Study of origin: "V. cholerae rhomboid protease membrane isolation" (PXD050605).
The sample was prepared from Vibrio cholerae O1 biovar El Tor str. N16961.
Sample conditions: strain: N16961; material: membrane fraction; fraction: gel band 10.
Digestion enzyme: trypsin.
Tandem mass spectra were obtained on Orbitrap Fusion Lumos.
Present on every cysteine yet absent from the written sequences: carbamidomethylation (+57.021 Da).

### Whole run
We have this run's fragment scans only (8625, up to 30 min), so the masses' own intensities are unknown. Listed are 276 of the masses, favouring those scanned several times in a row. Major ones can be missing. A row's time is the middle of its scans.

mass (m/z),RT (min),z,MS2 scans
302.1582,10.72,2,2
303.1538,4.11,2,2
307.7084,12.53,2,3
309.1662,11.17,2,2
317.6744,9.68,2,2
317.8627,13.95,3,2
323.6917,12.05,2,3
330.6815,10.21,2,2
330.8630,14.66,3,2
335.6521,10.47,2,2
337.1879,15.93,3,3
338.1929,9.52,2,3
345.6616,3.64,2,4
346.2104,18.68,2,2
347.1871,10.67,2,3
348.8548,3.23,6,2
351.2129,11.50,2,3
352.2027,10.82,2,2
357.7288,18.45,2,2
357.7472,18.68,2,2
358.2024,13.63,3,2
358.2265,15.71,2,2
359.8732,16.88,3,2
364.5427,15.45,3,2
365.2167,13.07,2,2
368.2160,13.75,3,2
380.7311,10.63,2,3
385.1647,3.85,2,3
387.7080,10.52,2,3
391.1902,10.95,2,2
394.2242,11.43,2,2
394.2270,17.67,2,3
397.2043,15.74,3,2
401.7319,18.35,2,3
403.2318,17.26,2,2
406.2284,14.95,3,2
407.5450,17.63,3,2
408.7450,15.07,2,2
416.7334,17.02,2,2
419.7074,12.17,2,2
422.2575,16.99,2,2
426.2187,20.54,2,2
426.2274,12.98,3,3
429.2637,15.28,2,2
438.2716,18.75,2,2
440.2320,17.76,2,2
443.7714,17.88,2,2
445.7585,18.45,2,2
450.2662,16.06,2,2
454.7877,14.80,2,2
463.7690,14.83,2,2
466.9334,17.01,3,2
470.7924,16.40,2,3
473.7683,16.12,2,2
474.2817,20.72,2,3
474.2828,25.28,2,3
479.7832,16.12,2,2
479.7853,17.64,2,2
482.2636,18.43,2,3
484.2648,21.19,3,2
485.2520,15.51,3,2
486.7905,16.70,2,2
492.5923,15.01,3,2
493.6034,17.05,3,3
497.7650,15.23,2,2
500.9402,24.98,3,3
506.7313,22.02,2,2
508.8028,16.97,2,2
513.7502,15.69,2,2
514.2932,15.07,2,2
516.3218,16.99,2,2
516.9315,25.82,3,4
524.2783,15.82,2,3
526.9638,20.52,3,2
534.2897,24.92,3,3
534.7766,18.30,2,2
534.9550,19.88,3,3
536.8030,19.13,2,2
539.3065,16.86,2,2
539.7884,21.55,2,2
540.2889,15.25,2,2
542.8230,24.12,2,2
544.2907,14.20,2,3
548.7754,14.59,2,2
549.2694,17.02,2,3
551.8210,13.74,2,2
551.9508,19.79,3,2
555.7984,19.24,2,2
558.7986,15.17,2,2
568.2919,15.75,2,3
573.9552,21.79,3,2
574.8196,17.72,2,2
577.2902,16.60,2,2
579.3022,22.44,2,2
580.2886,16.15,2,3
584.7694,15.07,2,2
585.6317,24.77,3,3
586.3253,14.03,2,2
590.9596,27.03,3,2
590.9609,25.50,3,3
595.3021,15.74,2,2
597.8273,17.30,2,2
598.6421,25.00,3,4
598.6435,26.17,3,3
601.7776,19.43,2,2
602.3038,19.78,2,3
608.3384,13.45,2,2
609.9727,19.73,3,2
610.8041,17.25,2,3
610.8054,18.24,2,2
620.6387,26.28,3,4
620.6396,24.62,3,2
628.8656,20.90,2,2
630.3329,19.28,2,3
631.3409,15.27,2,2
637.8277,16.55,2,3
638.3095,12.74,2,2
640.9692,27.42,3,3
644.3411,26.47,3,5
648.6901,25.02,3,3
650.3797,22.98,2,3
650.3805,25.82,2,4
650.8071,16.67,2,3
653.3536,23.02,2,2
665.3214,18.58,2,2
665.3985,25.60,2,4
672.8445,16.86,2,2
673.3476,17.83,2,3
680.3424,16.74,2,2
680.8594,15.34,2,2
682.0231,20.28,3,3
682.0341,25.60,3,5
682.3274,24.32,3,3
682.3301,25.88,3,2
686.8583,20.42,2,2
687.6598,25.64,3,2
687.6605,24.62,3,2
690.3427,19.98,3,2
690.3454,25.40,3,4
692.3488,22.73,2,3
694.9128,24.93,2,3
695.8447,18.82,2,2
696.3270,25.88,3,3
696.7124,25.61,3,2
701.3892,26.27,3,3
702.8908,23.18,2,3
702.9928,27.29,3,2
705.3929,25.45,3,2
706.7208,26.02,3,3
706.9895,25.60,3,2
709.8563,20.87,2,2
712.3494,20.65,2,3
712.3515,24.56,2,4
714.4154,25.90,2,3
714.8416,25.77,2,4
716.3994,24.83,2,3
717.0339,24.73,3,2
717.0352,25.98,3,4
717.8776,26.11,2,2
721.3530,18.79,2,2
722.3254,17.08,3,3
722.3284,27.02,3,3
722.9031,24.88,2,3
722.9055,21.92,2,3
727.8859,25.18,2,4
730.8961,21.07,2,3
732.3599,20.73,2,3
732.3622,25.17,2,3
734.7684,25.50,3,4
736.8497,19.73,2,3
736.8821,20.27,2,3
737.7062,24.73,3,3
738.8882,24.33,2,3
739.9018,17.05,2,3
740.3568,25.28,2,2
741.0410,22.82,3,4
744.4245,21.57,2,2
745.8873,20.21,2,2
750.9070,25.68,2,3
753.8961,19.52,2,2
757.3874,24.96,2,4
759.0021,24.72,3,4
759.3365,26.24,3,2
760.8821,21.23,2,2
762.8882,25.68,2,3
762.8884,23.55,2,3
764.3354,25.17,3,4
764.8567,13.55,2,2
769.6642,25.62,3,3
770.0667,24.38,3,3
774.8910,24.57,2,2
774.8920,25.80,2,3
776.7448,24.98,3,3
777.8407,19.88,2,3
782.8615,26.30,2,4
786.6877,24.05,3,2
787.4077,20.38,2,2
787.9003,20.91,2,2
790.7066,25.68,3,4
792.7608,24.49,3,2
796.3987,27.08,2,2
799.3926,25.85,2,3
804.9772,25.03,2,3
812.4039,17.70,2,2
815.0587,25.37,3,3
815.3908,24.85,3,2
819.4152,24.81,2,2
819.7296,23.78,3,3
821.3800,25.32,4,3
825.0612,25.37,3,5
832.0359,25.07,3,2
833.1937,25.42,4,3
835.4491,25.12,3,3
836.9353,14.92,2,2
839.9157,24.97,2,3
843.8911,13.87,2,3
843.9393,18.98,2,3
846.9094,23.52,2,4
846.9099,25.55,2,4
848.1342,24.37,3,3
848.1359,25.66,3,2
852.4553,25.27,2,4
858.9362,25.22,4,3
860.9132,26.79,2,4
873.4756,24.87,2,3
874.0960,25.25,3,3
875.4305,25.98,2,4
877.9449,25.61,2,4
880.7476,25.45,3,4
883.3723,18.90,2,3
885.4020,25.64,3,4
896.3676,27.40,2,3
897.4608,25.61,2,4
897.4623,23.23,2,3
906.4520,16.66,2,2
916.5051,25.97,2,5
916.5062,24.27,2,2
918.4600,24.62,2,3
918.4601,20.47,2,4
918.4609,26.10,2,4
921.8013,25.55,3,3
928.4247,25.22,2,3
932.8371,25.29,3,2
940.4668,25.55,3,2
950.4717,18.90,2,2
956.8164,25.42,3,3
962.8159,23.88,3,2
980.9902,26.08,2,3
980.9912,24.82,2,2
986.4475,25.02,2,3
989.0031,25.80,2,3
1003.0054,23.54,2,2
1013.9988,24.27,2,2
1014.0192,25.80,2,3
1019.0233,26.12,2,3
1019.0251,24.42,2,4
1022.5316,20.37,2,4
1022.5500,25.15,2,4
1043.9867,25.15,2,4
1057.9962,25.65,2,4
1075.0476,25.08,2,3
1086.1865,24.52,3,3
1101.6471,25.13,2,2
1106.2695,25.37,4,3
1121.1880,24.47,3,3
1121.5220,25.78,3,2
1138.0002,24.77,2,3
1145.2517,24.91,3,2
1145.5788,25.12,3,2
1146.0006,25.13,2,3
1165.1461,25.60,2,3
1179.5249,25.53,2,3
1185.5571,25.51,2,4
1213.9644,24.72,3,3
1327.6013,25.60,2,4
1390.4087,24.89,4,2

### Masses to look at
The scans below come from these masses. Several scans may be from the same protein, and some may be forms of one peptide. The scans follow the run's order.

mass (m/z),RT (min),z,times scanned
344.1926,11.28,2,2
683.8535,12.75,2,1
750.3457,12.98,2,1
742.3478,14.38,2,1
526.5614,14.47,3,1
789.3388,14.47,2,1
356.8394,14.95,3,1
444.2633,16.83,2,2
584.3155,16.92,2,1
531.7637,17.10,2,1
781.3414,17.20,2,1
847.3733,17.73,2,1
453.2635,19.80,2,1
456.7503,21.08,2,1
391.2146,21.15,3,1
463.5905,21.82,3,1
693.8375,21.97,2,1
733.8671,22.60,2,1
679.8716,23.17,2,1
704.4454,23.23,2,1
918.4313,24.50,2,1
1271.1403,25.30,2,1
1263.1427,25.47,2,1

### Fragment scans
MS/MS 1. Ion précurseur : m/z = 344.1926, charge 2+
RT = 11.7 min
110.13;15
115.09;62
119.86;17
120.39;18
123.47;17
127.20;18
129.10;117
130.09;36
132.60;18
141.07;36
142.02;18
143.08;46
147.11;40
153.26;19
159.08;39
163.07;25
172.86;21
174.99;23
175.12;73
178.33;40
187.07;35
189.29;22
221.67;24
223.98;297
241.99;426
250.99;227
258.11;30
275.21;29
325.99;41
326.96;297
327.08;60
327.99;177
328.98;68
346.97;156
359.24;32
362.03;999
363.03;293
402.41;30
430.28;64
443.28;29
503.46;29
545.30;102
Explained peaks:
m/z 175.12: y(1)+ +R
m/z 359.24: y(3)+ +LA
m/z 430.28: y(4)+ +A
m/z 545.30: y(5)+ +D
m/z 143.08: b(2)+ +AA
m/z 258.11: b(3)+ +D
m/z 115.09: a(2)+
Candidates, best first:
1. AADALAR 0.90
From: Response regulator (VC_A0189, Q9KMX7)

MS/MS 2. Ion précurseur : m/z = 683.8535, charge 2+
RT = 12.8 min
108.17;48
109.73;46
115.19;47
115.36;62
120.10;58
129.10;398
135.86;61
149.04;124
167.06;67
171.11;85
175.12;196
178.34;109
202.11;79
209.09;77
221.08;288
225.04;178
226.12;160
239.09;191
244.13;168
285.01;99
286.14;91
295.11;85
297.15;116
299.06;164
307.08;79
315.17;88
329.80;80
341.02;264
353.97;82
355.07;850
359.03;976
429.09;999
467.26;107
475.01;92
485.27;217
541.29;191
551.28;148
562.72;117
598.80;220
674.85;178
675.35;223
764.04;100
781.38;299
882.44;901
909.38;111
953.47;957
Explained peaks:
m/z 175.12: y(1)+ +R
m/z 551.28: y(5)+
m/z 781.38: y(7)+ +VM
m/z 882.44: y(8)+ +T
m/z 953.47: y(9)+ +A
m/z 541.29: y(10)++ +K
m/z 598.80: y(11)++ +D
m/z 171.11: b(2)+ +VA
m/z 286.14: b(3)+ +D
m/z 485.27: b(5)+ +KA
m/z 467.26: b(5)-H2O+
m/z 674.85: precursor-H2O++
m/z 315.17: internal ADK
m/z 675.35: precursor-H2O++ iso1
Candidates, best first:
1. VADKATVMSTSTR 0.99
From: Aconitate hydratase B (VC_0604, Q9KUB8)

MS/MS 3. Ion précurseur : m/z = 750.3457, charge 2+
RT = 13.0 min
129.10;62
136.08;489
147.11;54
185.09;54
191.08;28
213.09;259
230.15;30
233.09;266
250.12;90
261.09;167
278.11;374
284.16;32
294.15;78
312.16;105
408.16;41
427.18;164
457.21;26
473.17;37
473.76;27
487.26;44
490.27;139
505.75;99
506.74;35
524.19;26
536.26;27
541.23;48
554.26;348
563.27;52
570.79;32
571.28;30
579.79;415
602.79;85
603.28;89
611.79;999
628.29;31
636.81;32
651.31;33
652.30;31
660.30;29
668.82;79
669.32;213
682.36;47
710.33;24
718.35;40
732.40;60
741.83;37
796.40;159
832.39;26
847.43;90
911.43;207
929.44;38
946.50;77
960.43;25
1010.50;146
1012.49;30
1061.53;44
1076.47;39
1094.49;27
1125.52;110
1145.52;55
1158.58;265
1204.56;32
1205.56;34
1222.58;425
Explained peaks:
m/z 147.11: y(1)+ +K
m/z 294.15: y(2)+ +M[+15.9949]
m/z 457.21: y(3)+ +Y
m/z 554.26: y(4)+ +P
m/z 682.36: y(5)+ +K
m/z 796.40: y(6)+ +N
m/z 911.43: y(7)+ +D
m/z 1010.50: y(8)+ +V
m/z 505.75: y(8)++
m/z 1125.52: y(9)+ +D
m/z 563.27: y(9)++
m/z 1222.58: y(10)+ +P
m/z 611.79: y(10)++
m/z 668.82: y(11)++ +N
m/z 278.11: b(2)+ +YN
m/z 129.10: y(1)-H2O+
m/z 230.15: y(2)-CH4SO+
m/z 490.27: y(4)-CH4SO+
m/z 536.26: y(4)-H2O+
m/z 732.40: y(6)-CH4SO+
m/z 847.43: y(7)-CH4SO+
m/z 946.50: y(8)-CH4SO+
m/z 473.76: y(8)-CH4SO++
m/z 1061.53: y(9)-CH4SO+
m/z 1158.58: y(10)-CH4SO+
m/z 1204.56: y(10)-H2O+
m/z 1205.56: y(10)-NH3+
m/z 579.79: y(10)-CH4SO++
m/z 602.79: y(10)-H2O++
m/z 603.28: y(10)-NH3++
m/z 636.81: y(11)-CH4SO++
m/z 660.30: y(11)-NH3++
m/z 261.09: b(2)-NH3+
m/z 473.17: b(4)-NH3+
m/z 250.12: a(2)+
m/z 718.35: precursor-CH4SO++
m/z 741.83: precursor-NH3++
m/z 185.09: internal PD-CO
m/z 213.09: internal PD
m/z 312.16: internal PDV
m/z 408.16: internal PYM[+15.9949]
m/z 427.18: internal PDVD
m/z 541.23: internal PDVDN
m/z 669.32: internal PDVDNK
m/z 136.08: Y immonium
Candidates, best first:
1. YNPDVDNKPYM[+15.9949]K 0.99
From: Succinate dehydrogenase iron-sulfur subunit (VC_2088, Q9KQB2)

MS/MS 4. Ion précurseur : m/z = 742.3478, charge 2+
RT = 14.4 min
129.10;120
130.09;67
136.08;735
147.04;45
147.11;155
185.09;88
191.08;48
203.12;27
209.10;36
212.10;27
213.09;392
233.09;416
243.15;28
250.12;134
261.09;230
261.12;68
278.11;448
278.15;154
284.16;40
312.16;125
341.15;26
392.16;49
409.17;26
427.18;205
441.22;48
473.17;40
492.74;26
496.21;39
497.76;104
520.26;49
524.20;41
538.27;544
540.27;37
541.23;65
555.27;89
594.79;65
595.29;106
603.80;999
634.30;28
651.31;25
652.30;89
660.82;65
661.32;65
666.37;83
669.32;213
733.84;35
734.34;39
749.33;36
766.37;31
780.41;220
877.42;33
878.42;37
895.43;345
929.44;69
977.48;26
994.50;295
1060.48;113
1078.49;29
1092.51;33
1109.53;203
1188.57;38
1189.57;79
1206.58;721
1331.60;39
Relative to scan 3, the neutral mass is about 16.00 Da lighter. Recurring here: scan 3's b(2)+ and y(1)+. Moved by the same mass: scan 3's y(2)+ to 278.15, y(3)+ to 441.22, y(4)+ to 538.27, y(5)+ to 666.37, y(6)+ to 780.41.
Explained peaks:
m/z 147.11: y(1)+ +K
m/z 278.15: y(2)+ +M
m/z 441.22: y(3)+ +Y
m/z 538.27: y(4)+ +P
m/z 666.37: y(5)+ +K
m/z 780.41: y(6)+ +N
m/z 895.43: y(7)+ +D
m/z 994.50: y(8)+ +V
m/z 497.76: y(8)++
m/z 1109.53: y(9)+ +D
m/z 555.27: y(9)++
m/z 1206.58: y(10)+ +P
m/z 603.80: y(10)++
m/z 660.82: y(11)++ +N
m/z 278.11: b(2)+ +YN
m/z 129.10: y(1)-H2O+
m/z 130.09: y(1)-NH3+
m/z 261.12: y(2)-NH3+
m/z 520.26: y(4)-H2O+
m/z 877.42: y(7)-H2O+
m/z 878.42: y(7)-NH3+
m/z 977.48: y(8)-NH3+
m/z 1092.51: y(9)-NH3+
m/z 1188.57: y(10)-H2O+
m/z 1189.57: y(10)-NH3+
m/z 594.79: y(10)-H2O++
m/z 595.29: y(10)-NH3++
m/z 652.30: y(11)-NH3++
m/z 261.09: b(2)-NH3+
m/z 473.17: b(4)-NH3+
m/z 250.12: a(2)+
m/z 733.84: precursor-NH3++
m/z 185.09: internal PD-CO
m/z 212.10: internal NP
m/z 213.09: internal PD
m/z 243.15: internal NK
m/z 312.16: internal PDV
m/z 392.16: internal PYM
m/z 427.18: internal PDVD
m/z 541.23: internal PDVDN
m/z 669.32: internal PDVDNK
m/z 136.08: Y immonium
m/z 661.32: y(11)++ iso1
m/z 734.34: precursor-NH3++ iso1
Candidates, best first:
1. YNPDVDNKPYMK 0.99
From: Succinate dehydrogenase iron-sulfur subunit (VC_2088, Q9KQB2)

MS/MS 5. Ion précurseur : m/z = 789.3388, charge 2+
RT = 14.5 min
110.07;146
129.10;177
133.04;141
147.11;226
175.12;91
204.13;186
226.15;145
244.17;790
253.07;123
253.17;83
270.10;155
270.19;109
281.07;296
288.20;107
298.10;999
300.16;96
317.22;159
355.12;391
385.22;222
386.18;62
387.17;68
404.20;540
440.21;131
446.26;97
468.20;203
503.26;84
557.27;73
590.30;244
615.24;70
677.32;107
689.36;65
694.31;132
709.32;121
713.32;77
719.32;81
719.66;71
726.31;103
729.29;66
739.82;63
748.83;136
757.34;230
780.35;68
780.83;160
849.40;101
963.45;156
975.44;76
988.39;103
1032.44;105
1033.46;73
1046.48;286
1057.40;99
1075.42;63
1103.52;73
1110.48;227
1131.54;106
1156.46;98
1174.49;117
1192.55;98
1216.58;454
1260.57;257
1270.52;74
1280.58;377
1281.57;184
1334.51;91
Explained peaks:
m/z 147.11: y(1)+ +K
m/z 244.17: y(2)+ +P
m/z 404.20: y(3)+ +C
m/z 503.26: y(4)+ +V
m/z 590.30: y(5)+ +S
m/z 689.36: y(6)+ +V
m/z 849.40: y(7)+ +C
m/z 963.45: y(8)+ +N
m/z 1110.48: y(9)+ +M[+15.9949]
m/z 1280.58: y(11)+ +GI
m/z 709.32: y(12)++ +H
m/z 298.10: b(2)+ +CH
m/z 355.12: b(3)+ +G
m/z 468.20: b(4)+ +I
m/z 615.24: b(5)+ +M[+15.9949]
m/z 729.29: b(6)+ +N
m/z 988.39: b(8)+ +CV
m/z 1075.42: b(9)+ +S
m/z 1174.49: b(10)+ +V
m/z 1334.51: b(11)+ +C
m/z 129.10: y(1)-H2O+
m/z 226.15: y(2)-H2O+
m/z 386.18: y(3)-H2O+
m/z 387.17: y(3)-NH3+
m/z 1046.48: y(9)-CH4SO+
m/z 1216.58: y(11)-CH4SO+
m/z 677.32: y(12)-CH4SO++
m/z 1057.40: b(9)-H2O+
m/z 1156.46: b(10)-H2O+
m/z 1270.52: b(11)-CH4SO+
m/z 133.04: a(1)+
m/z 270.10: a(2)+
m/z 440.21: a(4)+
m/z 757.34: precursor-CH4SO++
m/z 780.35: precursor-H2O++
m/z 780.83: precursor-NH3++
m/z 110.07: H immonium
Candidates, best first:
1. CHGIM[+15.9949]NCVSVCPK 0.99
From: Succinate dehydrogenase iron-sulfur subunit (VC_2088, Q9KQB2)

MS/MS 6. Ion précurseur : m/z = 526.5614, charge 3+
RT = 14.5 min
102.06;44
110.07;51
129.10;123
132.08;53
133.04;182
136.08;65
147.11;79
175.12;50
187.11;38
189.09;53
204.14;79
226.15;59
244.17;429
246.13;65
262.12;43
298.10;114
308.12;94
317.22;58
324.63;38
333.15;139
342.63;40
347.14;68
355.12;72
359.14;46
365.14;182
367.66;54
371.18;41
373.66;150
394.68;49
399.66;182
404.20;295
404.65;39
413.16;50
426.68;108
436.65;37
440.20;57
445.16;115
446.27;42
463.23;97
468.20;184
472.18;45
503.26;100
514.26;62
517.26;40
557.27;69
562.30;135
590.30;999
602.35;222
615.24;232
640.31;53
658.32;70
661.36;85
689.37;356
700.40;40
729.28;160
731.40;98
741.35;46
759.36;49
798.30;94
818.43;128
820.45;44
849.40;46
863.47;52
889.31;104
The same neutral mass as scan 5, at another charge and at about the same time. Shared peaks include scan 5's b(6)+, y(1)+, y(2)+, y(3)+, y(4)+, y(5)+, y(6)+ and y(7)+.
Explained peaks:
m/z 147.11: y(1)+ +K
m/z 244.17: y(2)+ +P
m/z 404.20: y(3)+ +C
m/z 503.26: y(4)+ +V
m/z 590.30: y(5)+ +S
m/z 689.37: y(6)+ +V
m/z 849.40: y(7)+ +C
m/z 298.10: b(2)+ +CH
m/z 355.12: b(3)+ +G
m/z 468.20: b(4)+ +I
m/z 615.24: b(5)+ +M[+15.9949]
m/z 308.12: b(5)++
m/z 729.28: b(6)+ +N
m/z 365.14: b(6)++
m/z 889.31: b(7)+ +C
m/z 445.16: b(7)++
m/z 129.10: y(1)-H2O+
m/z 226.15: y(2)-H2O+
m/z 436.65: b(7)-NH3++
m/z 133.04: a(1)+
m/z 187.11: internal VS
m/z 347.14: internal CVS
m/z 110.07: H immonium
Candidates, best first:
1. CHGIM[+15.9949]NCVSVCPK 0.99
From: Succinate dehydrogenase iron-sulfur subunit (VC_2088, Q9KQB2)

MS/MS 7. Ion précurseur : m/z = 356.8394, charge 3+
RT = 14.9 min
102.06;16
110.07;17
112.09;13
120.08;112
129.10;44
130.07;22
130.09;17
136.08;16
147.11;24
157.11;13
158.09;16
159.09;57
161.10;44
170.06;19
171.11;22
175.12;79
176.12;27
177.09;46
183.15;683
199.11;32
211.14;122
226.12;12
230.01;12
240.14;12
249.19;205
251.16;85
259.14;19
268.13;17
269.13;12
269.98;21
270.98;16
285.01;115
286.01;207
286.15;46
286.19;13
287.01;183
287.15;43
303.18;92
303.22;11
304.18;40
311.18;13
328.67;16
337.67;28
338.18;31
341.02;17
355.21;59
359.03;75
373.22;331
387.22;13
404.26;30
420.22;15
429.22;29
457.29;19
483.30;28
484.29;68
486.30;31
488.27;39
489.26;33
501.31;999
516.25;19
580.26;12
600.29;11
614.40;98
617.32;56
Explained peaks:
m/z 175.12: y(1)+ +R
m/z 303.18: y(2)+ +Q
m/z 489.26: y(3)+ +W
m/z 304.18: b(2)+ +FR
m/z 580.26: b(4)+ +M[+15.9949]E
m/z 157.11: y(1)-H2O+
m/z 158.09: y(1)-NH3+
m/z 286.15: y(2)-NH3+
m/z 600.29: y(4)-H2O+
m/z 287.15: b(2)-NH3+
m/z 516.25: b(4)-CH4SO+
m/z 102.06: E immonium
m/z 112.09: R-NH3 immonium
m/z 120.08: F immonium
m/z 159.09: W immonium
Candidates, best first:
1. FRM[+15.9949]EWQR 0.90
From: Lipoprotein (VC_0688, Q9KU41)

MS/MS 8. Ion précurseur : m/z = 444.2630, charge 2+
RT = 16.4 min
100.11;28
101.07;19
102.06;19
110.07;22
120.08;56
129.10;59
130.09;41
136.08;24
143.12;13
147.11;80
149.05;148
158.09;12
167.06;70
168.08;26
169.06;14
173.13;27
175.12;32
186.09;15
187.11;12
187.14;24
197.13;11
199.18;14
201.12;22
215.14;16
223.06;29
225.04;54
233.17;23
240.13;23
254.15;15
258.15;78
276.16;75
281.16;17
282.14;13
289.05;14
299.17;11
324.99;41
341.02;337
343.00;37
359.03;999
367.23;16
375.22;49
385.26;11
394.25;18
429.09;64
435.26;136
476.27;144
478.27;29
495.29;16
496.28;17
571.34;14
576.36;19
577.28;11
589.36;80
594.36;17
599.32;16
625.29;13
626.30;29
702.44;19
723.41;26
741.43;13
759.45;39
Explained peaks:
m/z 147.11: y(1)+ +K
m/z 276.16: y(2)+ +E
m/z 375.22: y(3)+ +V
m/z 476.27: y(4)+ +T
m/z 589.36: y(5)+ +L
m/z 702.44: y(6)+ +L
m/z 186.09: b(2)+ +QG
m/z 299.17: b(3)+ +L
m/z 129.10: y(1)-H2O+
m/z 130.09: y(1)-NH3+
m/z 258.15: y(2)-H2O+
m/z 571.34: y(5)-H2O+
m/z 168.08: b(2)-H2O+
m/z 169.06: b(2)-NH3+
m/z 281.16: b(3)-H2O+
m/z 282.14: b(3)-NH3+
m/z 394.25: b(4)-H2O+
m/z 495.29: b(5)-H2O+
m/z 496.28: b(5)-NH3+
m/z 594.36: b(6)-H2O+
m/z 723.41: b(7)-H2O+
m/z 101.07: a(1)+
m/z 158.09: a(2)+
m/z 435.26: precursor-H2O++
m/z 102.06: E immonium
Candidates, best first:
1. QGLLTVEK 0.99
From: Aconitate hydratase B (VC_0604, Q9KUB8)

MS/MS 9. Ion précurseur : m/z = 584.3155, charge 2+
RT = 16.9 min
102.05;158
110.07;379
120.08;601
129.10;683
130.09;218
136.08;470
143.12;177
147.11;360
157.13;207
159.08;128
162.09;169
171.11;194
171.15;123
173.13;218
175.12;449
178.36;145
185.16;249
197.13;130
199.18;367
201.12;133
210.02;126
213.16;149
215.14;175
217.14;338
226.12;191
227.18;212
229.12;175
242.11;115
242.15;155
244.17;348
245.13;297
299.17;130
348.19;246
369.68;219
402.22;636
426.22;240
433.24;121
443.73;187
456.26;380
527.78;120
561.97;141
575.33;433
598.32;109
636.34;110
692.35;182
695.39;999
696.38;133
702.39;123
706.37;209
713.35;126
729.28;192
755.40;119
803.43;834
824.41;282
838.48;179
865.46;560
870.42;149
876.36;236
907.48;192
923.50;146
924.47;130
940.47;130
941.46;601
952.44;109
Explained peaks:
m/z 175.12: y(1)+ +R
m/z 598.32: y(5)+
m/z 695.39: y(6)+ +P
m/z 348.19: y(6)++
m/z 923.50: y(8)+ +VE
m/z 245.13: b(2)+ +ML
m/z 217.14: a(2)+
m/z 102.05: E immonium
Candidates, best first:
1. MLVEPPTQPR 0.98
From: Response regulator (VC_A0189, Q9KMX7)

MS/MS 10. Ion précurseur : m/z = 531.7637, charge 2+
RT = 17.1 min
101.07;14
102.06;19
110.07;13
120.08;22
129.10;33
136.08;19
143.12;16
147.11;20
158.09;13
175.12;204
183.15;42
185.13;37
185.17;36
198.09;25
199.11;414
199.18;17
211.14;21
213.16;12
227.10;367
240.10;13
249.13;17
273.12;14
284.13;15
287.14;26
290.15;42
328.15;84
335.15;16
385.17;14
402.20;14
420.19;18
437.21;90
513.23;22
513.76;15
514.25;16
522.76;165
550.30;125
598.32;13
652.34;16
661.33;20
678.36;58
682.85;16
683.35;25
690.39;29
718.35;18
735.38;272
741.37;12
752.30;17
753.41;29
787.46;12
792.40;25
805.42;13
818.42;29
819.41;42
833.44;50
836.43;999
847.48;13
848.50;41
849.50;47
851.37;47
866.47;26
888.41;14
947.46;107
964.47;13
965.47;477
Explained peaks:
m/z 175.12: y(1)+ +R
m/z 690.39: y(6)+
m/z 805.42: y(7)+ +D
m/z 888.41: b(8)+
m/z 158.09: y(1)-NH3+
m/z 240.10: b(2)-H2O+
m/z 102.06: a(1)+
m/z 522.76: precursor-H2O++
m/z 101.07: Q immonium
m/z 120.08: F immonium
Candidates, best first:
1. EQDPSIAFR 0.55
From: Succinate dehydrogenase iron-sulfur subunit (VC_2088, Q9KQB2), if the peptide is right

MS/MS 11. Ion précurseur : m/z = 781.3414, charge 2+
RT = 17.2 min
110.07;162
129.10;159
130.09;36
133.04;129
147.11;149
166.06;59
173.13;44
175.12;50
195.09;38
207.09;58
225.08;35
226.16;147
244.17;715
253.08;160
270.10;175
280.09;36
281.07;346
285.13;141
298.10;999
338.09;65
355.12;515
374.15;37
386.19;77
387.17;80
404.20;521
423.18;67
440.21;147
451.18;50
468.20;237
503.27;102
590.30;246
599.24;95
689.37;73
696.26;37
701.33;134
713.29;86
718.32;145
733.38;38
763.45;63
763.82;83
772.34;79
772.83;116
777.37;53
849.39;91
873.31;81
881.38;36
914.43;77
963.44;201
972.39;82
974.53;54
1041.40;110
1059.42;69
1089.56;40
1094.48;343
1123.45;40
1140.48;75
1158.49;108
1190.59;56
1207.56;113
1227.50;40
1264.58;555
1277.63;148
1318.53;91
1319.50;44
Against scan 6, this peptide measures about 15.99 Da lighter. The peaks in common include scan 6's b(4)+, y(1)+, y(2)+, y(3)+, y(4)+, y(5)+, y(6)+ and y(7)+. Moved by the same mass: that scan's b(5)+ to 599.24, b(6)+ to 713.29, b(7)+ to 873.31.
Explained peaks:
m/z 147.11: y(1)+ +K
m/z 244.17: y(2)+ +P
m/z 404.20: y(3)+ +C
m/z 503.27: y(4)+ +V
m/z 590.30: y(5)+ +S
m/z 689.37: y(6)+ +V
m/z 849.39: y(7)+ +C
m/z 963.44: y(8)+ +N
m/z 1094.48: y(9)+ +M
m/z 1207.56: y(10)+ +I
m/z 1264.58: y(11)+ +G
m/z 701.33: y(12)++ +H
m/z 298.10: b(2)+ +CH
m/z 355.12: b(3)+ +G
m/z 468.20: b(4)+ +I
m/z 599.24: b(5)+ +M
m/z 713.29: b(6)+ +N
m/z 873.31: b(7)+ +C
m/z 972.39: b(8)+ +V
m/z 1059.42: b(9)+ +S
m/z 1158.49: b(10)+ +V
m/z 1318.53: b(11)+ +C
m/z 129.10: y(1)-H2O+
m/z 130.09: y(1)-NH3+
m/z 226.16: y(2)-H2O+
m/z 386.19: y(3)-H2O+
m/z 387.17: y(3)-NH3+
m/z 280.09: b(2)-H2O+
m/z 696.26: b(6)-NH3+
m/z 1041.40: b(9)-H2O+
m/z 1140.48: b(10)-H2O+
m/z 133.04: a(1)+
m/z 270.10: a(2)+
m/z 440.21: a(4)+
m/z 772.34: precursor-H2O++
m/z 772.83: precursor-NH3++
m/z 195.09: internal HG
m/z 374.15: internal NCV
m/z 110.07: H immonium
Candidates, best first:
1. CHGIMNCVSVCPK 0.99
From: Succinate dehydrogenase iron-sulfur subunit (VC_2088, Q9KQB2)
Probable second peptide in the scan: FHSTDQLSLSAEAR, 2+, precursor 781.38. Ions: y(1)+ 175.12, b(2)+ 285.13, y(7)+ 733.38, y(9)+ 974.53, y(10)+ 1089.56, y(11)+ 1190.59, y(12)+ 1277.63

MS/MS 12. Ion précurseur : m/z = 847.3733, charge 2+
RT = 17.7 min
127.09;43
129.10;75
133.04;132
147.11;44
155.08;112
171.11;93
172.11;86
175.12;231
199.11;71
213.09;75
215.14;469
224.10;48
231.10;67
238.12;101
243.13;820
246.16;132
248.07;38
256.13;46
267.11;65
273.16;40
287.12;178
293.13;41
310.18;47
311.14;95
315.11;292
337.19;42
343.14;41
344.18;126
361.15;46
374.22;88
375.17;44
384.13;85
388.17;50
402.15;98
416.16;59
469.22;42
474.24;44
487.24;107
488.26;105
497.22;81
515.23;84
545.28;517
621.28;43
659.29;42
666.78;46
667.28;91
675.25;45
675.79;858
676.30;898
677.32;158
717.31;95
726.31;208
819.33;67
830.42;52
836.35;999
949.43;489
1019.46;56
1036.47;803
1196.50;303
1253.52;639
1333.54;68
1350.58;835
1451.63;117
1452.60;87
Explained peaks:
m/z 175.12: y(1)+ +R
m/z 246.16: y(2)+ +A
m/z 374.22: y(3)+ +Q
m/z 488.26: y(4)+ +N
m/z 545.28: y(5)+ +G
m/z 836.35: y(7)+ +CM
m/z 949.43: y(8)+ +L
m/z 1036.47: y(9)+ +S
m/z 1196.50: y(10)+ +C
m/z 1253.52: y(11)+ +G
m/z 1350.58: y(12)+ +P
m/z 675.79: y(12)++
m/z 1451.63: y(13)+ +T
m/z 726.31: y(13)++
m/z 243.13: b(2)+ +IE
m/z 344.18: b(3)+ +T
m/z 659.29: y(6)-NH3+
m/z 819.33: y(7)-NH3+
m/z 1333.54: y(12)-NH3+
m/z 666.78: y(12)-H2O++
m/z 667.28: y(12)-NH3++
m/z 717.31: y(13)-H2O++
m/z 215.14: a(2)+
m/z 127.09: internal PG-CO
m/z 155.08: internal PG
m/z 171.11: internal TP-CO
m/z 199.11: internal TP
m/z 213.09: internal ET-H2O
m/z 231.10: internal ET
m/z 238.12: internal TPG-H2O
m/z 248.07: internal CS
m/z 256.13: internal TPG
m/z 315.11: internal PGC
m/z 343.14: internal CSL-H2O
m/z 361.15: internal CSL
m/z 402.15: internal PGCS
m/z 416.16: internal TPGC
m/z 515.23: internal PGCSL
m/z 675.25: internal PGCSLC
m/z 133.04: C(cam) immonium
Candidates, best first:
1. IETPGCSLCMGNQAR 0.99
From: Aconitate hydratase B (VC_0604, Q9KUB8)

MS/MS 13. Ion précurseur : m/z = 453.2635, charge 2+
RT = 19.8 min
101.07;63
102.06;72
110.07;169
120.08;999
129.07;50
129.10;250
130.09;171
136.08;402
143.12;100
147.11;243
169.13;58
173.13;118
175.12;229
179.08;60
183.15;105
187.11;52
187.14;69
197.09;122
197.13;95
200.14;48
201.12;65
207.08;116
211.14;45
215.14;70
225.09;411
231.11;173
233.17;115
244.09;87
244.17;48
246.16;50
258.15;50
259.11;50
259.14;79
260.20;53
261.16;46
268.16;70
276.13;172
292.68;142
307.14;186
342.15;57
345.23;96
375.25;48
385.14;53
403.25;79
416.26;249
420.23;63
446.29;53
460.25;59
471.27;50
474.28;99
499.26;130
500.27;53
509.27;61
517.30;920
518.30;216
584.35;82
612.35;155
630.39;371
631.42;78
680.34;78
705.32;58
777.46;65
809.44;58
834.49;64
Explained peaks:
m/z 175.12: y(1)+ +R
m/z 246.16: y(2)+ +A
m/z 345.23: y(3)+ +V
m/z 416.26: y(4)+ +A
m/z 517.30: y(5)+ +T
m/z 630.39: y(6)+ +L
m/z 777.46: y(7)+ +F
m/z 834.49: y(8)+ +G
m/z 129.07: b(2)+ +AG
m/z 276.13: b(3)+ +F
m/z 101.07: a(2)+
m/z 120.08: F immonium
Candidates, best first:
1. AGFLTAVAR 0.99
From: Aconitate hydratase B (VC_0604, Q9KUB8)

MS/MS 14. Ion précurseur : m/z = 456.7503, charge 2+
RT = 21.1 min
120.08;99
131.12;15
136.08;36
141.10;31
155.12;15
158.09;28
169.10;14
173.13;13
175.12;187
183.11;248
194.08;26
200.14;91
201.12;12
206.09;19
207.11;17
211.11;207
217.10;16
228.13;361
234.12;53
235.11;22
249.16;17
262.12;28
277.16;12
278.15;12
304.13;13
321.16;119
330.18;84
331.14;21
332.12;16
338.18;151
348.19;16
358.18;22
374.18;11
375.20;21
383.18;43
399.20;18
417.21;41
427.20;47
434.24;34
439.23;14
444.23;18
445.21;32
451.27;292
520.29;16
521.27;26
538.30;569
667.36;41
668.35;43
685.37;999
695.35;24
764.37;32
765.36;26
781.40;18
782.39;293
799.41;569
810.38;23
Explained peaks:
m/z 175.12: y(1)+ +R
m/z 338.18: y(2)+ +Y
m/z 451.27: y(3)+ +L
m/z 538.30: y(4)+ +S
m/z 685.37: y(5)+ +F
m/z 799.41: y(6)+ +N
m/z 228.13: b(2)+ +LN
m/z 375.20: b(3)+ +F
m/z 158.09: y(1)-NH3+
m/z 321.16: y(2)-NH3+
m/z 434.24: y(3)-NH3+
m/z 520.29: y(4)-H2O+
m/z 521.27: y(4)-NH3+
m/z 667.36: y(5)-H2O+
m/z 668.35: y(5)-NH3+
m/z 781.40: y(6)-H2O+
m/z 782.39: y(6)-NH3+
m/z 211.11: b(2)-NH3+
m/z 358.18: b(3)-NH3+
m/z 444.23: b(4)-H2O+
m/z 445.21: b(4)-NH3+
m/z 200.14: a(2)+
m/z 173.13: internal SL-CO
m/z 183.11: internal SL-H2O
m/z 201.12: internal SL
m/z 207.11: internal FS-CO
m/z 217.10: internal FS-H2O
m/z 234.12: internal NF-CO
m/z 235.11: internal FS
m/z 249.16: internal LY-CO
m/z 262.12: internal NF
m/z 277.16: internal LY
m/z 120.08: F immonium
m/z 136.08: Y immonium
Candidates, best first:
1. LNFSLYR 0.99
From: Succinate dehydrogenase iron-sulfur subunit (VC_2088, Q9KQB2)

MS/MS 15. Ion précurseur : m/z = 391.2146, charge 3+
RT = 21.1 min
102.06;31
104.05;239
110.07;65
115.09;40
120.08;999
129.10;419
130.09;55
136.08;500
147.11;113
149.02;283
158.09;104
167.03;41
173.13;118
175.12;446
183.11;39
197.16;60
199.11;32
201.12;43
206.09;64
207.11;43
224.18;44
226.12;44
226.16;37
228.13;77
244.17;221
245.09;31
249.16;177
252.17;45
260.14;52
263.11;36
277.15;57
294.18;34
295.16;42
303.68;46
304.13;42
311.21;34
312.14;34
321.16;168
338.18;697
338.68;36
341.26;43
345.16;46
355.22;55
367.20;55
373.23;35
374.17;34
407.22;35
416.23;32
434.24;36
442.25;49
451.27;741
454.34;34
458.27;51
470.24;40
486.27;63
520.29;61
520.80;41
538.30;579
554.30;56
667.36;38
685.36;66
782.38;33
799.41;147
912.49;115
Against scan 14, this peptide measures about 259.14 Da heavier. Recurring here: that scan's y(1)+, y(2)+, y(3)+, y(4)+, y(5)+ and y(6)+.
Explained peaks:
m/z 175.12: y(1)+ +R
m/z 338.18: y(2)+ +Y
m/z 451.27: y(3)+ +L
m/z 538.30: y(4)+ +S
m/z 685.36: y(5)+ +F
m/z 799.41: y(6)+ +N
m/z 912.49: y(7)+ +L
m/z 520.80: y(8)++ +K
m/z 260.14: b(2)+ +MK
m/z 373.23: b(3)+ +L
m/z 158.09: y(1)-NH3+
m/z 321.16: y(2)-NH3+
m/z 434.24: y(3)-NH3+
m/z 520.29: y(4)-H2O+
m/z 667.36: y(5)-H2O+
m/z 782.38: y(6)-NH3+
m/z 355.22: b(3)-H2O+
m/z 470.24: b(4)-NH3+
m/z 173.13: internal SL-CO
m/z 183.11: internal SL-H2O
m/z 201.12: internal SL
m/z 228.13: internal LN
m/z 249.16: internal LY-CO
m/z 277.15: internal LY
m/z 104.05: M immonium
m/z 120.08: F immonium
m/z 136.08: Y immonium
Candidates, best first:
1. MKLNFSLYR 0.99
From: Succinate dehydrogenase iron-sulfur subunit (VC_2088, Q9KQB2)

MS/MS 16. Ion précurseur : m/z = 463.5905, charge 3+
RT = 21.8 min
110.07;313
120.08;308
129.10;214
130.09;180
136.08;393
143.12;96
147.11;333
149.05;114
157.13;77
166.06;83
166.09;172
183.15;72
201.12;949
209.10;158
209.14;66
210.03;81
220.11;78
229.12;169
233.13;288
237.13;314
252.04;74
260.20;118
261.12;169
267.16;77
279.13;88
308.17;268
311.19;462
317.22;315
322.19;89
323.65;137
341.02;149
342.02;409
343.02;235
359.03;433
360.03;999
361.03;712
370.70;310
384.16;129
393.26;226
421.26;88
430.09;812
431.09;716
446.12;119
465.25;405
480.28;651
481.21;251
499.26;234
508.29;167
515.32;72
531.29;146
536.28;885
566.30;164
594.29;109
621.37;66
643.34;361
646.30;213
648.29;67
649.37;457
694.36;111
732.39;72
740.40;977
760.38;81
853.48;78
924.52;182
Explained peaks:
m/z 147.11: y(1)+ +K
m/z 260.20: y(2)+ +I
m/z 317.22: y(3)+ +G
m/z 480.28: y(4)+ +Y
m/z 643.34: y(5)+ +Y
m/z 740.40: y(6)+ +P
m/z 370.70: y(6)++
m/z 853.48: y(7)+ +I
m/z 924.52: y(8)+ +A
m/z 531.29: y(9)++ +H
m/z 229.12: b(2)+ +DL
m/z 465.25: b(4)+ +VH
m/z 233.13: b(4)++
m/z 536.28: b(5)+ +A
m/z 649.37: b(6)+ +I
m/z 129.10: y(1)-H2O+
m/z 130.09: y(1)-NH3+
m/z 201.12: a(2)+
m/z 508.29: a(5)+
m/z 621.37: a(6)+
m/z 209.10: internal HA
m/z 209.14: internal VH-CO
m/z 237.13: internal VH
m/z 261.12: internal PY
m/z 308.17: internal VHA
m/z 322.19: internal HAI
m/z 384.16: internal YYG
m/z 421.26: internal LVHA
m/z 481.21: internal PYYG
m/z 594.29: internal PYYGI
m/z 110.07: H immonium
m/z 136.08: Y immonium
Candidates, best first:
1. DLVHAIPYYGIK 0.99
From: Aconitate hydratase B (VC_0604, Q9KUB8)

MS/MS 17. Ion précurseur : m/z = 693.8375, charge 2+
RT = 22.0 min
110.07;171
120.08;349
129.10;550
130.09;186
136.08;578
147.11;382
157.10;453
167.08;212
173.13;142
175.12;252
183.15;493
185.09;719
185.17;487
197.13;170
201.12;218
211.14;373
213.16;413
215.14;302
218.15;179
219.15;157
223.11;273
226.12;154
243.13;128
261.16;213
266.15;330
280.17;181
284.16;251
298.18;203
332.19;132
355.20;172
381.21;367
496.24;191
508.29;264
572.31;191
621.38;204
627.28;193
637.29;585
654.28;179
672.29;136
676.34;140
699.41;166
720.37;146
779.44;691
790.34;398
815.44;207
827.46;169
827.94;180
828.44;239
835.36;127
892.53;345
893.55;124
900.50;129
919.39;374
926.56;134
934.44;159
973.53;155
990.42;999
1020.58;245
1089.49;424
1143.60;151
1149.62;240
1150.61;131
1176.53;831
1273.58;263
Explained peaks:
m/z 147.11: y(1)+ +K
m/z 218.15: y(2)+ +A
m/z 381.21: y(3)+ +Y
m/z 496.24: y(4)+ +D
m/z 627.28: y(5)+ +M
m/z 790.34: y(6)+ +Y
m/z 919.39: y(7)+ +E
m/z 990.42: y(8)+ +A
m/z 1089.49: y(9)+ +V
m/z 1176.53: y(10)+ +S
m/z 1273.58: y(11)+ +P
m/z 637.29: y(11)++
m/z 211.14: b(2)+ +IP
m/z 298.18: b(3)+ +S
m/z 129.10: y(1)-H2O+
m/z 130.09: y(1)-NH3+
m/z 201.12: y(2)-NH3+
m/z 280.17: b(3)-H2O+
m/z 183.15: a(2)+
m/z 157.10: internal PS-CO
m/z 167.08: internal PS-H2O
m/z 185.09: internal PS
m/z 266.15: internal PSV-H2O
m/z 284.16: internal PSV
m/z 355.20: internal PSVA
m/z 136.08: Y immonium
Candidates, best first:
1. IPSVAEYMDYAK 0.99
From: Aconitate hydratase B (VC_0604, Q9KUB8)

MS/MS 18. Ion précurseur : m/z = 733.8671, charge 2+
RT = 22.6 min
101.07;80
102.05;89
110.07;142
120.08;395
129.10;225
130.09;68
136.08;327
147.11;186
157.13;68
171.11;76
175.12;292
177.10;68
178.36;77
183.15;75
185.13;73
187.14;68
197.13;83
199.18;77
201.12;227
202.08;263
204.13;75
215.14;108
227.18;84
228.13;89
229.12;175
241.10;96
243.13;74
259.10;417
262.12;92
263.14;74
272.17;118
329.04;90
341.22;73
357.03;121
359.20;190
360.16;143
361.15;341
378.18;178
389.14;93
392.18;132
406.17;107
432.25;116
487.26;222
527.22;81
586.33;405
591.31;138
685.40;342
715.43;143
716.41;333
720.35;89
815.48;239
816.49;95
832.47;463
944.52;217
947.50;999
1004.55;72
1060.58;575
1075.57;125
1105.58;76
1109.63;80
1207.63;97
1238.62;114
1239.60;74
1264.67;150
Explained peaks:
m/z 175.12: y(1)+ +R
m/z 432.25: y(4)+ +SIG
m/z 716.41: y(7)+ +ANV
m/z 815.48: y(8)+ +V
m/z 944.52: y(9)+ +E
m/z 1075.57: y(10)+ +M
m/z 1238.62: y(11)+ +Y
m/z 229.12: b(2)+ +DI
m/z 392.18: b(3)+ +Y
m/z 201.12: a(2)+
m/z 102.05: E immonium
m/z 136.08: Y immonium
Candidates, best first:
1. DIYMEVANVSIGR 0.99
From: Response regulator (VC_A0189, Q9KMX7)

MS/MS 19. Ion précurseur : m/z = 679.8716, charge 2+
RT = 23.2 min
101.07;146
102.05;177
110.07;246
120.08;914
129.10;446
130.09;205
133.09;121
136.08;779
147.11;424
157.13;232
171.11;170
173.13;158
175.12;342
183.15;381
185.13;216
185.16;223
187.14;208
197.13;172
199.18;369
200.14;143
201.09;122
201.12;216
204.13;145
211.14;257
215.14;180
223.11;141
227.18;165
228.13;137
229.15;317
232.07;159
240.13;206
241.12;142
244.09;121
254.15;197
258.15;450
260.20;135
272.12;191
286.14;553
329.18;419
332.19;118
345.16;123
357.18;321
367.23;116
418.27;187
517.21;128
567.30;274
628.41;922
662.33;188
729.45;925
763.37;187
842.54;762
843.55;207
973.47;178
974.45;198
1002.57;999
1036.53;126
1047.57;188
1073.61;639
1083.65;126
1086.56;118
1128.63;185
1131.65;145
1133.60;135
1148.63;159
Explained peaks:
m/z 147.11: y(1)+ +K
m/z 260.20: y(2)+ +L
m/z 418.27: y(4)+ +SA
m/z 628.41: y(6)+ +PL
m/z 729.45: y(7)+ +T
m/z 842.54: y(8)+ +I
m/z 1002.57: y(9)+ +C
m/z 1073.61: y(10)+ +A
m/z 286.14: b(3)+ +N[+0.9840]GL
m/z 357.18: b(4)+ +A
m/z 517.21: b(5)+ +C
m/z 129.10: y(1)-H2O+
m/z 130.09: y(1)-NH3+
m/z 258.15: a(3)+
m/z 329.18: a(4)+
m/z 345.16: internal LAC
Candidates, best first:
1. N[+0.9840]GLACITPLSALK 0.98
From: Succinate dehydrogenase iron-sulfur subunit (VC_2088, Q9KQB2)

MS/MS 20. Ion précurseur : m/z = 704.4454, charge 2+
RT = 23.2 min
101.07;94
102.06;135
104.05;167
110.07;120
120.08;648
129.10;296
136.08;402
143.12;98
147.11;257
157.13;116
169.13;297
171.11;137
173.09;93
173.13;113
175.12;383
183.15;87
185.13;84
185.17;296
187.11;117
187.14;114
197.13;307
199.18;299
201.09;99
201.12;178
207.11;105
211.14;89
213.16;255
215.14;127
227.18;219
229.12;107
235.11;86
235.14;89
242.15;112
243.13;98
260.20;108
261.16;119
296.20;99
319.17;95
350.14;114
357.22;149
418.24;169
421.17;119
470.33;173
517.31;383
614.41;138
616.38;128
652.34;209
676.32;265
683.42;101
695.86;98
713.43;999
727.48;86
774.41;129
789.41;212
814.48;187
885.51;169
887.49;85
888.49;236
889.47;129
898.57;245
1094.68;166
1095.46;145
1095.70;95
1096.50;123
Explained peaks:
m/z 147.11: y(1)+ +K
m/z 260.20: y(2)+ +L
m/z 470.33: y(4)+ +PI
m/z 898.57: y(8)+
m/z 1094.68: y(10)+ +PV
m/z 213.16: b(2)+ +IV
m/z 129.10: y(1)-H2O+
m/z 296.20: b(3)-H2O+
m/z 185.17: a(2)+
m/z 102.06: E immonium
Candidates, best first:
1. IVTPVSVELPILK 0.90
From: Response regulator (VC_A0189, Q9KMX7)

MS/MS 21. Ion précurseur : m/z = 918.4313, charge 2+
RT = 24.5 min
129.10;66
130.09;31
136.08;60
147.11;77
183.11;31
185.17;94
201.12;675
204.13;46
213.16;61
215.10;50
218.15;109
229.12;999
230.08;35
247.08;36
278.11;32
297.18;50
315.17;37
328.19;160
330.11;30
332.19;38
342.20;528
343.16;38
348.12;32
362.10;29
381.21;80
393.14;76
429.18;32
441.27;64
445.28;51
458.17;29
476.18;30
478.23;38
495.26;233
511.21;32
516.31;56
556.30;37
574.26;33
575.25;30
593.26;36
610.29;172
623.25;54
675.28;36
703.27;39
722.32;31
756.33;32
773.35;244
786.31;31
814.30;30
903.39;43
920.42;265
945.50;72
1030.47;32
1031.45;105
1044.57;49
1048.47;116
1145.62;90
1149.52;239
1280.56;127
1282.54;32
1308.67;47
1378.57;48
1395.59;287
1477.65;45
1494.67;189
Explained peaks:
m/z 147.11: y(1)+ +K
m/z 218.15: y(2)+ +A
m/z 381.21: y(3)+ +Y
m/z 495.26: y(4)+ +N
m/z 610.29: y(5)+ +D
m/z 773.35: y(6)+ +Y
m/z 920.42: y(7)+ +F
m/z 1048.47: y(8)+ +Q
m/z 1149.52: y(9)+ +T
m/z 1280.56: y(10)+ +M
m/z 1395.59: y(11)+ +D
m/z 1494.67: y(12)+ +V
m/z 229.12: b(2)+ +DL
m/z 342.20: b(3)+ +I
m/z 441.27: b(4)+ +V
m/z 556.30: b(5)+ +D
m/z 129.10: y(1)-H2O+
m/z 130.09: y(1)-NH3+
m/z 478.23: y(4)-NH3+
m/z 593.26: y(5)-NH3+
m/z 756.33: y(6)-NH3+
m/z 903.39: y(7)-NH3+
m/z 1030.47: y(8)-H2O+
m/z 1031.45: y(8)-NH3+
m/z 1378.57: y(11)-NH3+
m/z 1477.65: y(12)-NH3+
m/z 201.12: a(2)+
m/z 185.17: internal IV-CO
m/z 213.16: internal IV
m/z 215.10: internal VD
m/z 230.08: internal DN
m/z 247.08: internal DM
m/z 278.11: internal NY
m/z 328.19: internal IVD
m/z 330.11: internal DMT-H2O
m/z 348.12: internal DMT
m/z 393.14: internal YDN
m/z 476.18: internal DMTQ
m/z 136.08: Y immonium
Candidates, best first:
1. DLIVDMTQFYDNYAK 0.99
From: Succinate dehydrogenase iron-sulfur subunit (VC_2088, Q9KQB2)
Probable second peptide in the scan: AGVDANYTVNDSLALQGK, 2+, precursor 918.46. Ions: y(2)+ 204.13, y(3)+ 332.19, b(4)+ 343.16, y(4)+ 445.28, y(5)+ 516.31, y(9)+ 945.50, y(10)+ 1044.57, y(11)+ 1145.62, y(12)+ 1308.67

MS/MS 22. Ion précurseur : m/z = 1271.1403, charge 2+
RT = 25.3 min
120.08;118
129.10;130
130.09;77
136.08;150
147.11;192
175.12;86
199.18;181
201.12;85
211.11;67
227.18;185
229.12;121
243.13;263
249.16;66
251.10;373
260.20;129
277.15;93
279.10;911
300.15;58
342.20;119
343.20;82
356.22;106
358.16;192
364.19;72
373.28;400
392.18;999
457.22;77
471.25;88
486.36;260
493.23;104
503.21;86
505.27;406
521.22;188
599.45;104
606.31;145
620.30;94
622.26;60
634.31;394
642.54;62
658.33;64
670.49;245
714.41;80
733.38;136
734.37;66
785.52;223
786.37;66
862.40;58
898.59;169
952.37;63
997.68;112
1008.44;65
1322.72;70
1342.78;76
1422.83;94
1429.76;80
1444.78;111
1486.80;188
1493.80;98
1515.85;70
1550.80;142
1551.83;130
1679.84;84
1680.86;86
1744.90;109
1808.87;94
Explained peaks:
m/z 147.11: y(1)+ +K
m/z 260.20: y(2)+ +L
m/z 373.28: y(3)+ +L
m/z 486.36: y(4)+ +I
m/z 599.45: y(5)+ +L
m/z 670.49: y(6)+ +A
m/z 785.52: y(7)+ +D
m/z 898.59: y(8)+ +L
m/z 997.68: y(9)+ +V
m/z 1493.80: y(13)+
m/z 1550.80: y(14)+ +G
m/z 1679.84: y(15)+ +E
m/z 279.10: b(2)+ +DY
m/z 392.18: b(3)+ +I
m/z 505.27: b(4)+ +L
m/z 634.31: b(5)+ +E
m/z 733.38: b(6)+ +V
m/z 129.10: y(1)-H2O+
m/z 130.09: y(1)-NH3+
m/z 1744.90: y(16)-CH4SO+
m/z 251.10: a(2)+
m/z 364.19: a(3)+
m/z 606.31: a(5)+
m/z 199.18: internal IL-CO
m/z 201.12: internal EV-CO
m/z 211.11: internal EV-H2O
m/z 227.18: internal IL
m/z 229.12: internal EV
m/z 243.13: internal LE
m/z 249.16: internal YI-CO
m/z 277.15: internal YI
m/z 300.15: internal LDA
m/z 342.20: internal LEV
m/z 356.22: internal ILE
m/z 358.16: internal EVE
m/z 471.25: internal LEVE
m/z 136.08: Y immonium
Candidates, best first:
1. DYILEVEEGSDM[+15.9949]M[+15.9949]VLDALILLK 0.99
From: Succinate dehydrogenase iron-sulfur subunit (VC_2088, Q9KQB2)

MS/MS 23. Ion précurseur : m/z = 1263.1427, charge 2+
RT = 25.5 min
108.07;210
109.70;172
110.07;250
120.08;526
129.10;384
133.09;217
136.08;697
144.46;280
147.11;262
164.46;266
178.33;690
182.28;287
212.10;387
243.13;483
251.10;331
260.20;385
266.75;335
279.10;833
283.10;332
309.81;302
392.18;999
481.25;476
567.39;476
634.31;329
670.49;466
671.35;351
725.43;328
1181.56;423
Relative to scan 22, the neutral mass is about 16.00 Da lighter. The peaks in common include that scan's b(2)+, b(3)+, b(5)+, y(1)+, y(2)+ and y(6)+.
Explained peaks:
m/z 147.11: y(1)+ +K
m/z 260.20: y(2)+ +L
m/z 670.49: y(6)+
m/z 279.10: b(2)+ +DY
m/z 392.18: b(3)+ +I
m/z 634.31: b(5)+ +LE
m/z 129.10: y(1)-H2O+
m/z 251.10: a(2)+
m/z 136.08: Y immonium
Candidates, best first:
1. DYILEVEEGSDMM[+15.9949]VLDALILLK 0.55
2. DYILEVEEGSDM[+15.9949]MVLDALILLK 0.35
From: Succinate dehydrogenase iron-sulfur subunit (VC_2088, Q9KQB2)

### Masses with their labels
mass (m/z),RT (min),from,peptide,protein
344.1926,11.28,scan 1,AADALAR,Response regulator (Q9KMX7)
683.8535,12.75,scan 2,VADKATVMSTSTR,Aconitate hydratase B (Q9KUB8)
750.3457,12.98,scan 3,YNPDVDNKPYM[+15.9949]K,Succinate dehydrogenase iron-sulfur subunit (Q9KQB2)
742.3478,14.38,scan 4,YNPDVDNKPYMK,Succinate dehydrogenase iron-sulfur subunit (Q9KQB2)
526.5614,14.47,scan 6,CHGIM[+15.9949]NCVSVCPK,Succinate dehydrogenase iron-sulfur subunit (Q9KQB2)
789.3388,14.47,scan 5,CHGIM[+15.9949]NCVSVCPK,Succinate dehydrogenase iron-sulfur subunit (Q9KQB2)
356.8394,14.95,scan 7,FRM[+15.9949]EWQR,Lipoprotein (Q9KU41)
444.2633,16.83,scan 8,QGLLTVEK,Aconitate hydratase B (Q9KUB8)
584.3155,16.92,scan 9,MLVEPPTQPR,Response regulator (Q9KMX7)
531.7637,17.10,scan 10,EQDPSIAFR (uncertain),"Succinate dehydrogenase iron-sulfur subunit (Q9KQB2), if the peptide is right"
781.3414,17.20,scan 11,CHGIMNCVSVCPK,Succinate dehydrogenase iron-sulfur subunit (Q9KQB2)
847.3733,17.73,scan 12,IETPGCSLCMGNQAR,Aconitate hydratase B (Q9KUB8)
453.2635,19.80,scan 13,AGFLTAVAR,Aconitate hydratase B (Q9KUB8)
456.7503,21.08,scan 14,LNFSLYR,Succinate dehydrogenase iron-sulfur subunit (Q9KQB2)
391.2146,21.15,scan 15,MKLNFSLYR,Succinate dehydrogenase iron-sulfur subunit (Q9KQB2)
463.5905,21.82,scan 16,DLVHAIPYYGIK,Aconitate hydratase B (Q9KUB8)
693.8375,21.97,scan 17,IPSVAEYMDYAK,Aconitate hydratase B (Q9KUB8)
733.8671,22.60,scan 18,DIYMEVANVSIGR,Response regulator (Q9KMX7)
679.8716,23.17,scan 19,N[+0.9840]GLACITPLSALK,Succinate dehydrogenase iron-sulfur subunit (Q9KQB2)
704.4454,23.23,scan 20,IVTPVSVELPILK,Response regulator (Q9KMX7)
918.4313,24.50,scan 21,DLIVDMTQFYDNYAK,Succinate dehydrogenase iron-sulfur subunit (Q9KQB2)
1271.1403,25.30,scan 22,DYILEVEEGSDM[+15.9949]M[+15.9949]VLDALILLK,Succinate dehydrogenase iron-sulfur subunit (Q9KQB2)
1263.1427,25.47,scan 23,DYILEVEEGSDMM[+15.9949]VLDALILLK (site uncertain),Succinate dehydrogenase iron-sulfur subunit (Q9KQB2)

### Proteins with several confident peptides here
- Scans 1, 9, 18 and 20: 4 peptides of Response regulator (VC_A0189, Q9KMX7). These scans cover residues 117-139 and 142-161 of its 334 residues.
- Scans 2, 8, 12, 13, 16 and 17: 6 peptides of Aconitate hydratase B (VC_0604, Q9KUB8). These scans cover residues 65-73, 548-567, 764-791 and 820-831 of its 865 residues.
- Scans 3, 4, 5, 6, 11, 14, 15, 19, 21, 22 and 23: 7 peptides of Succinate dehydrogenase iron-sulfur subunit (VC_2088, Q9KQB2). These scans cover residues 1-43, 71-83, 100-114 and 204-216 of its 236 residues. Scan 10 may belong here too.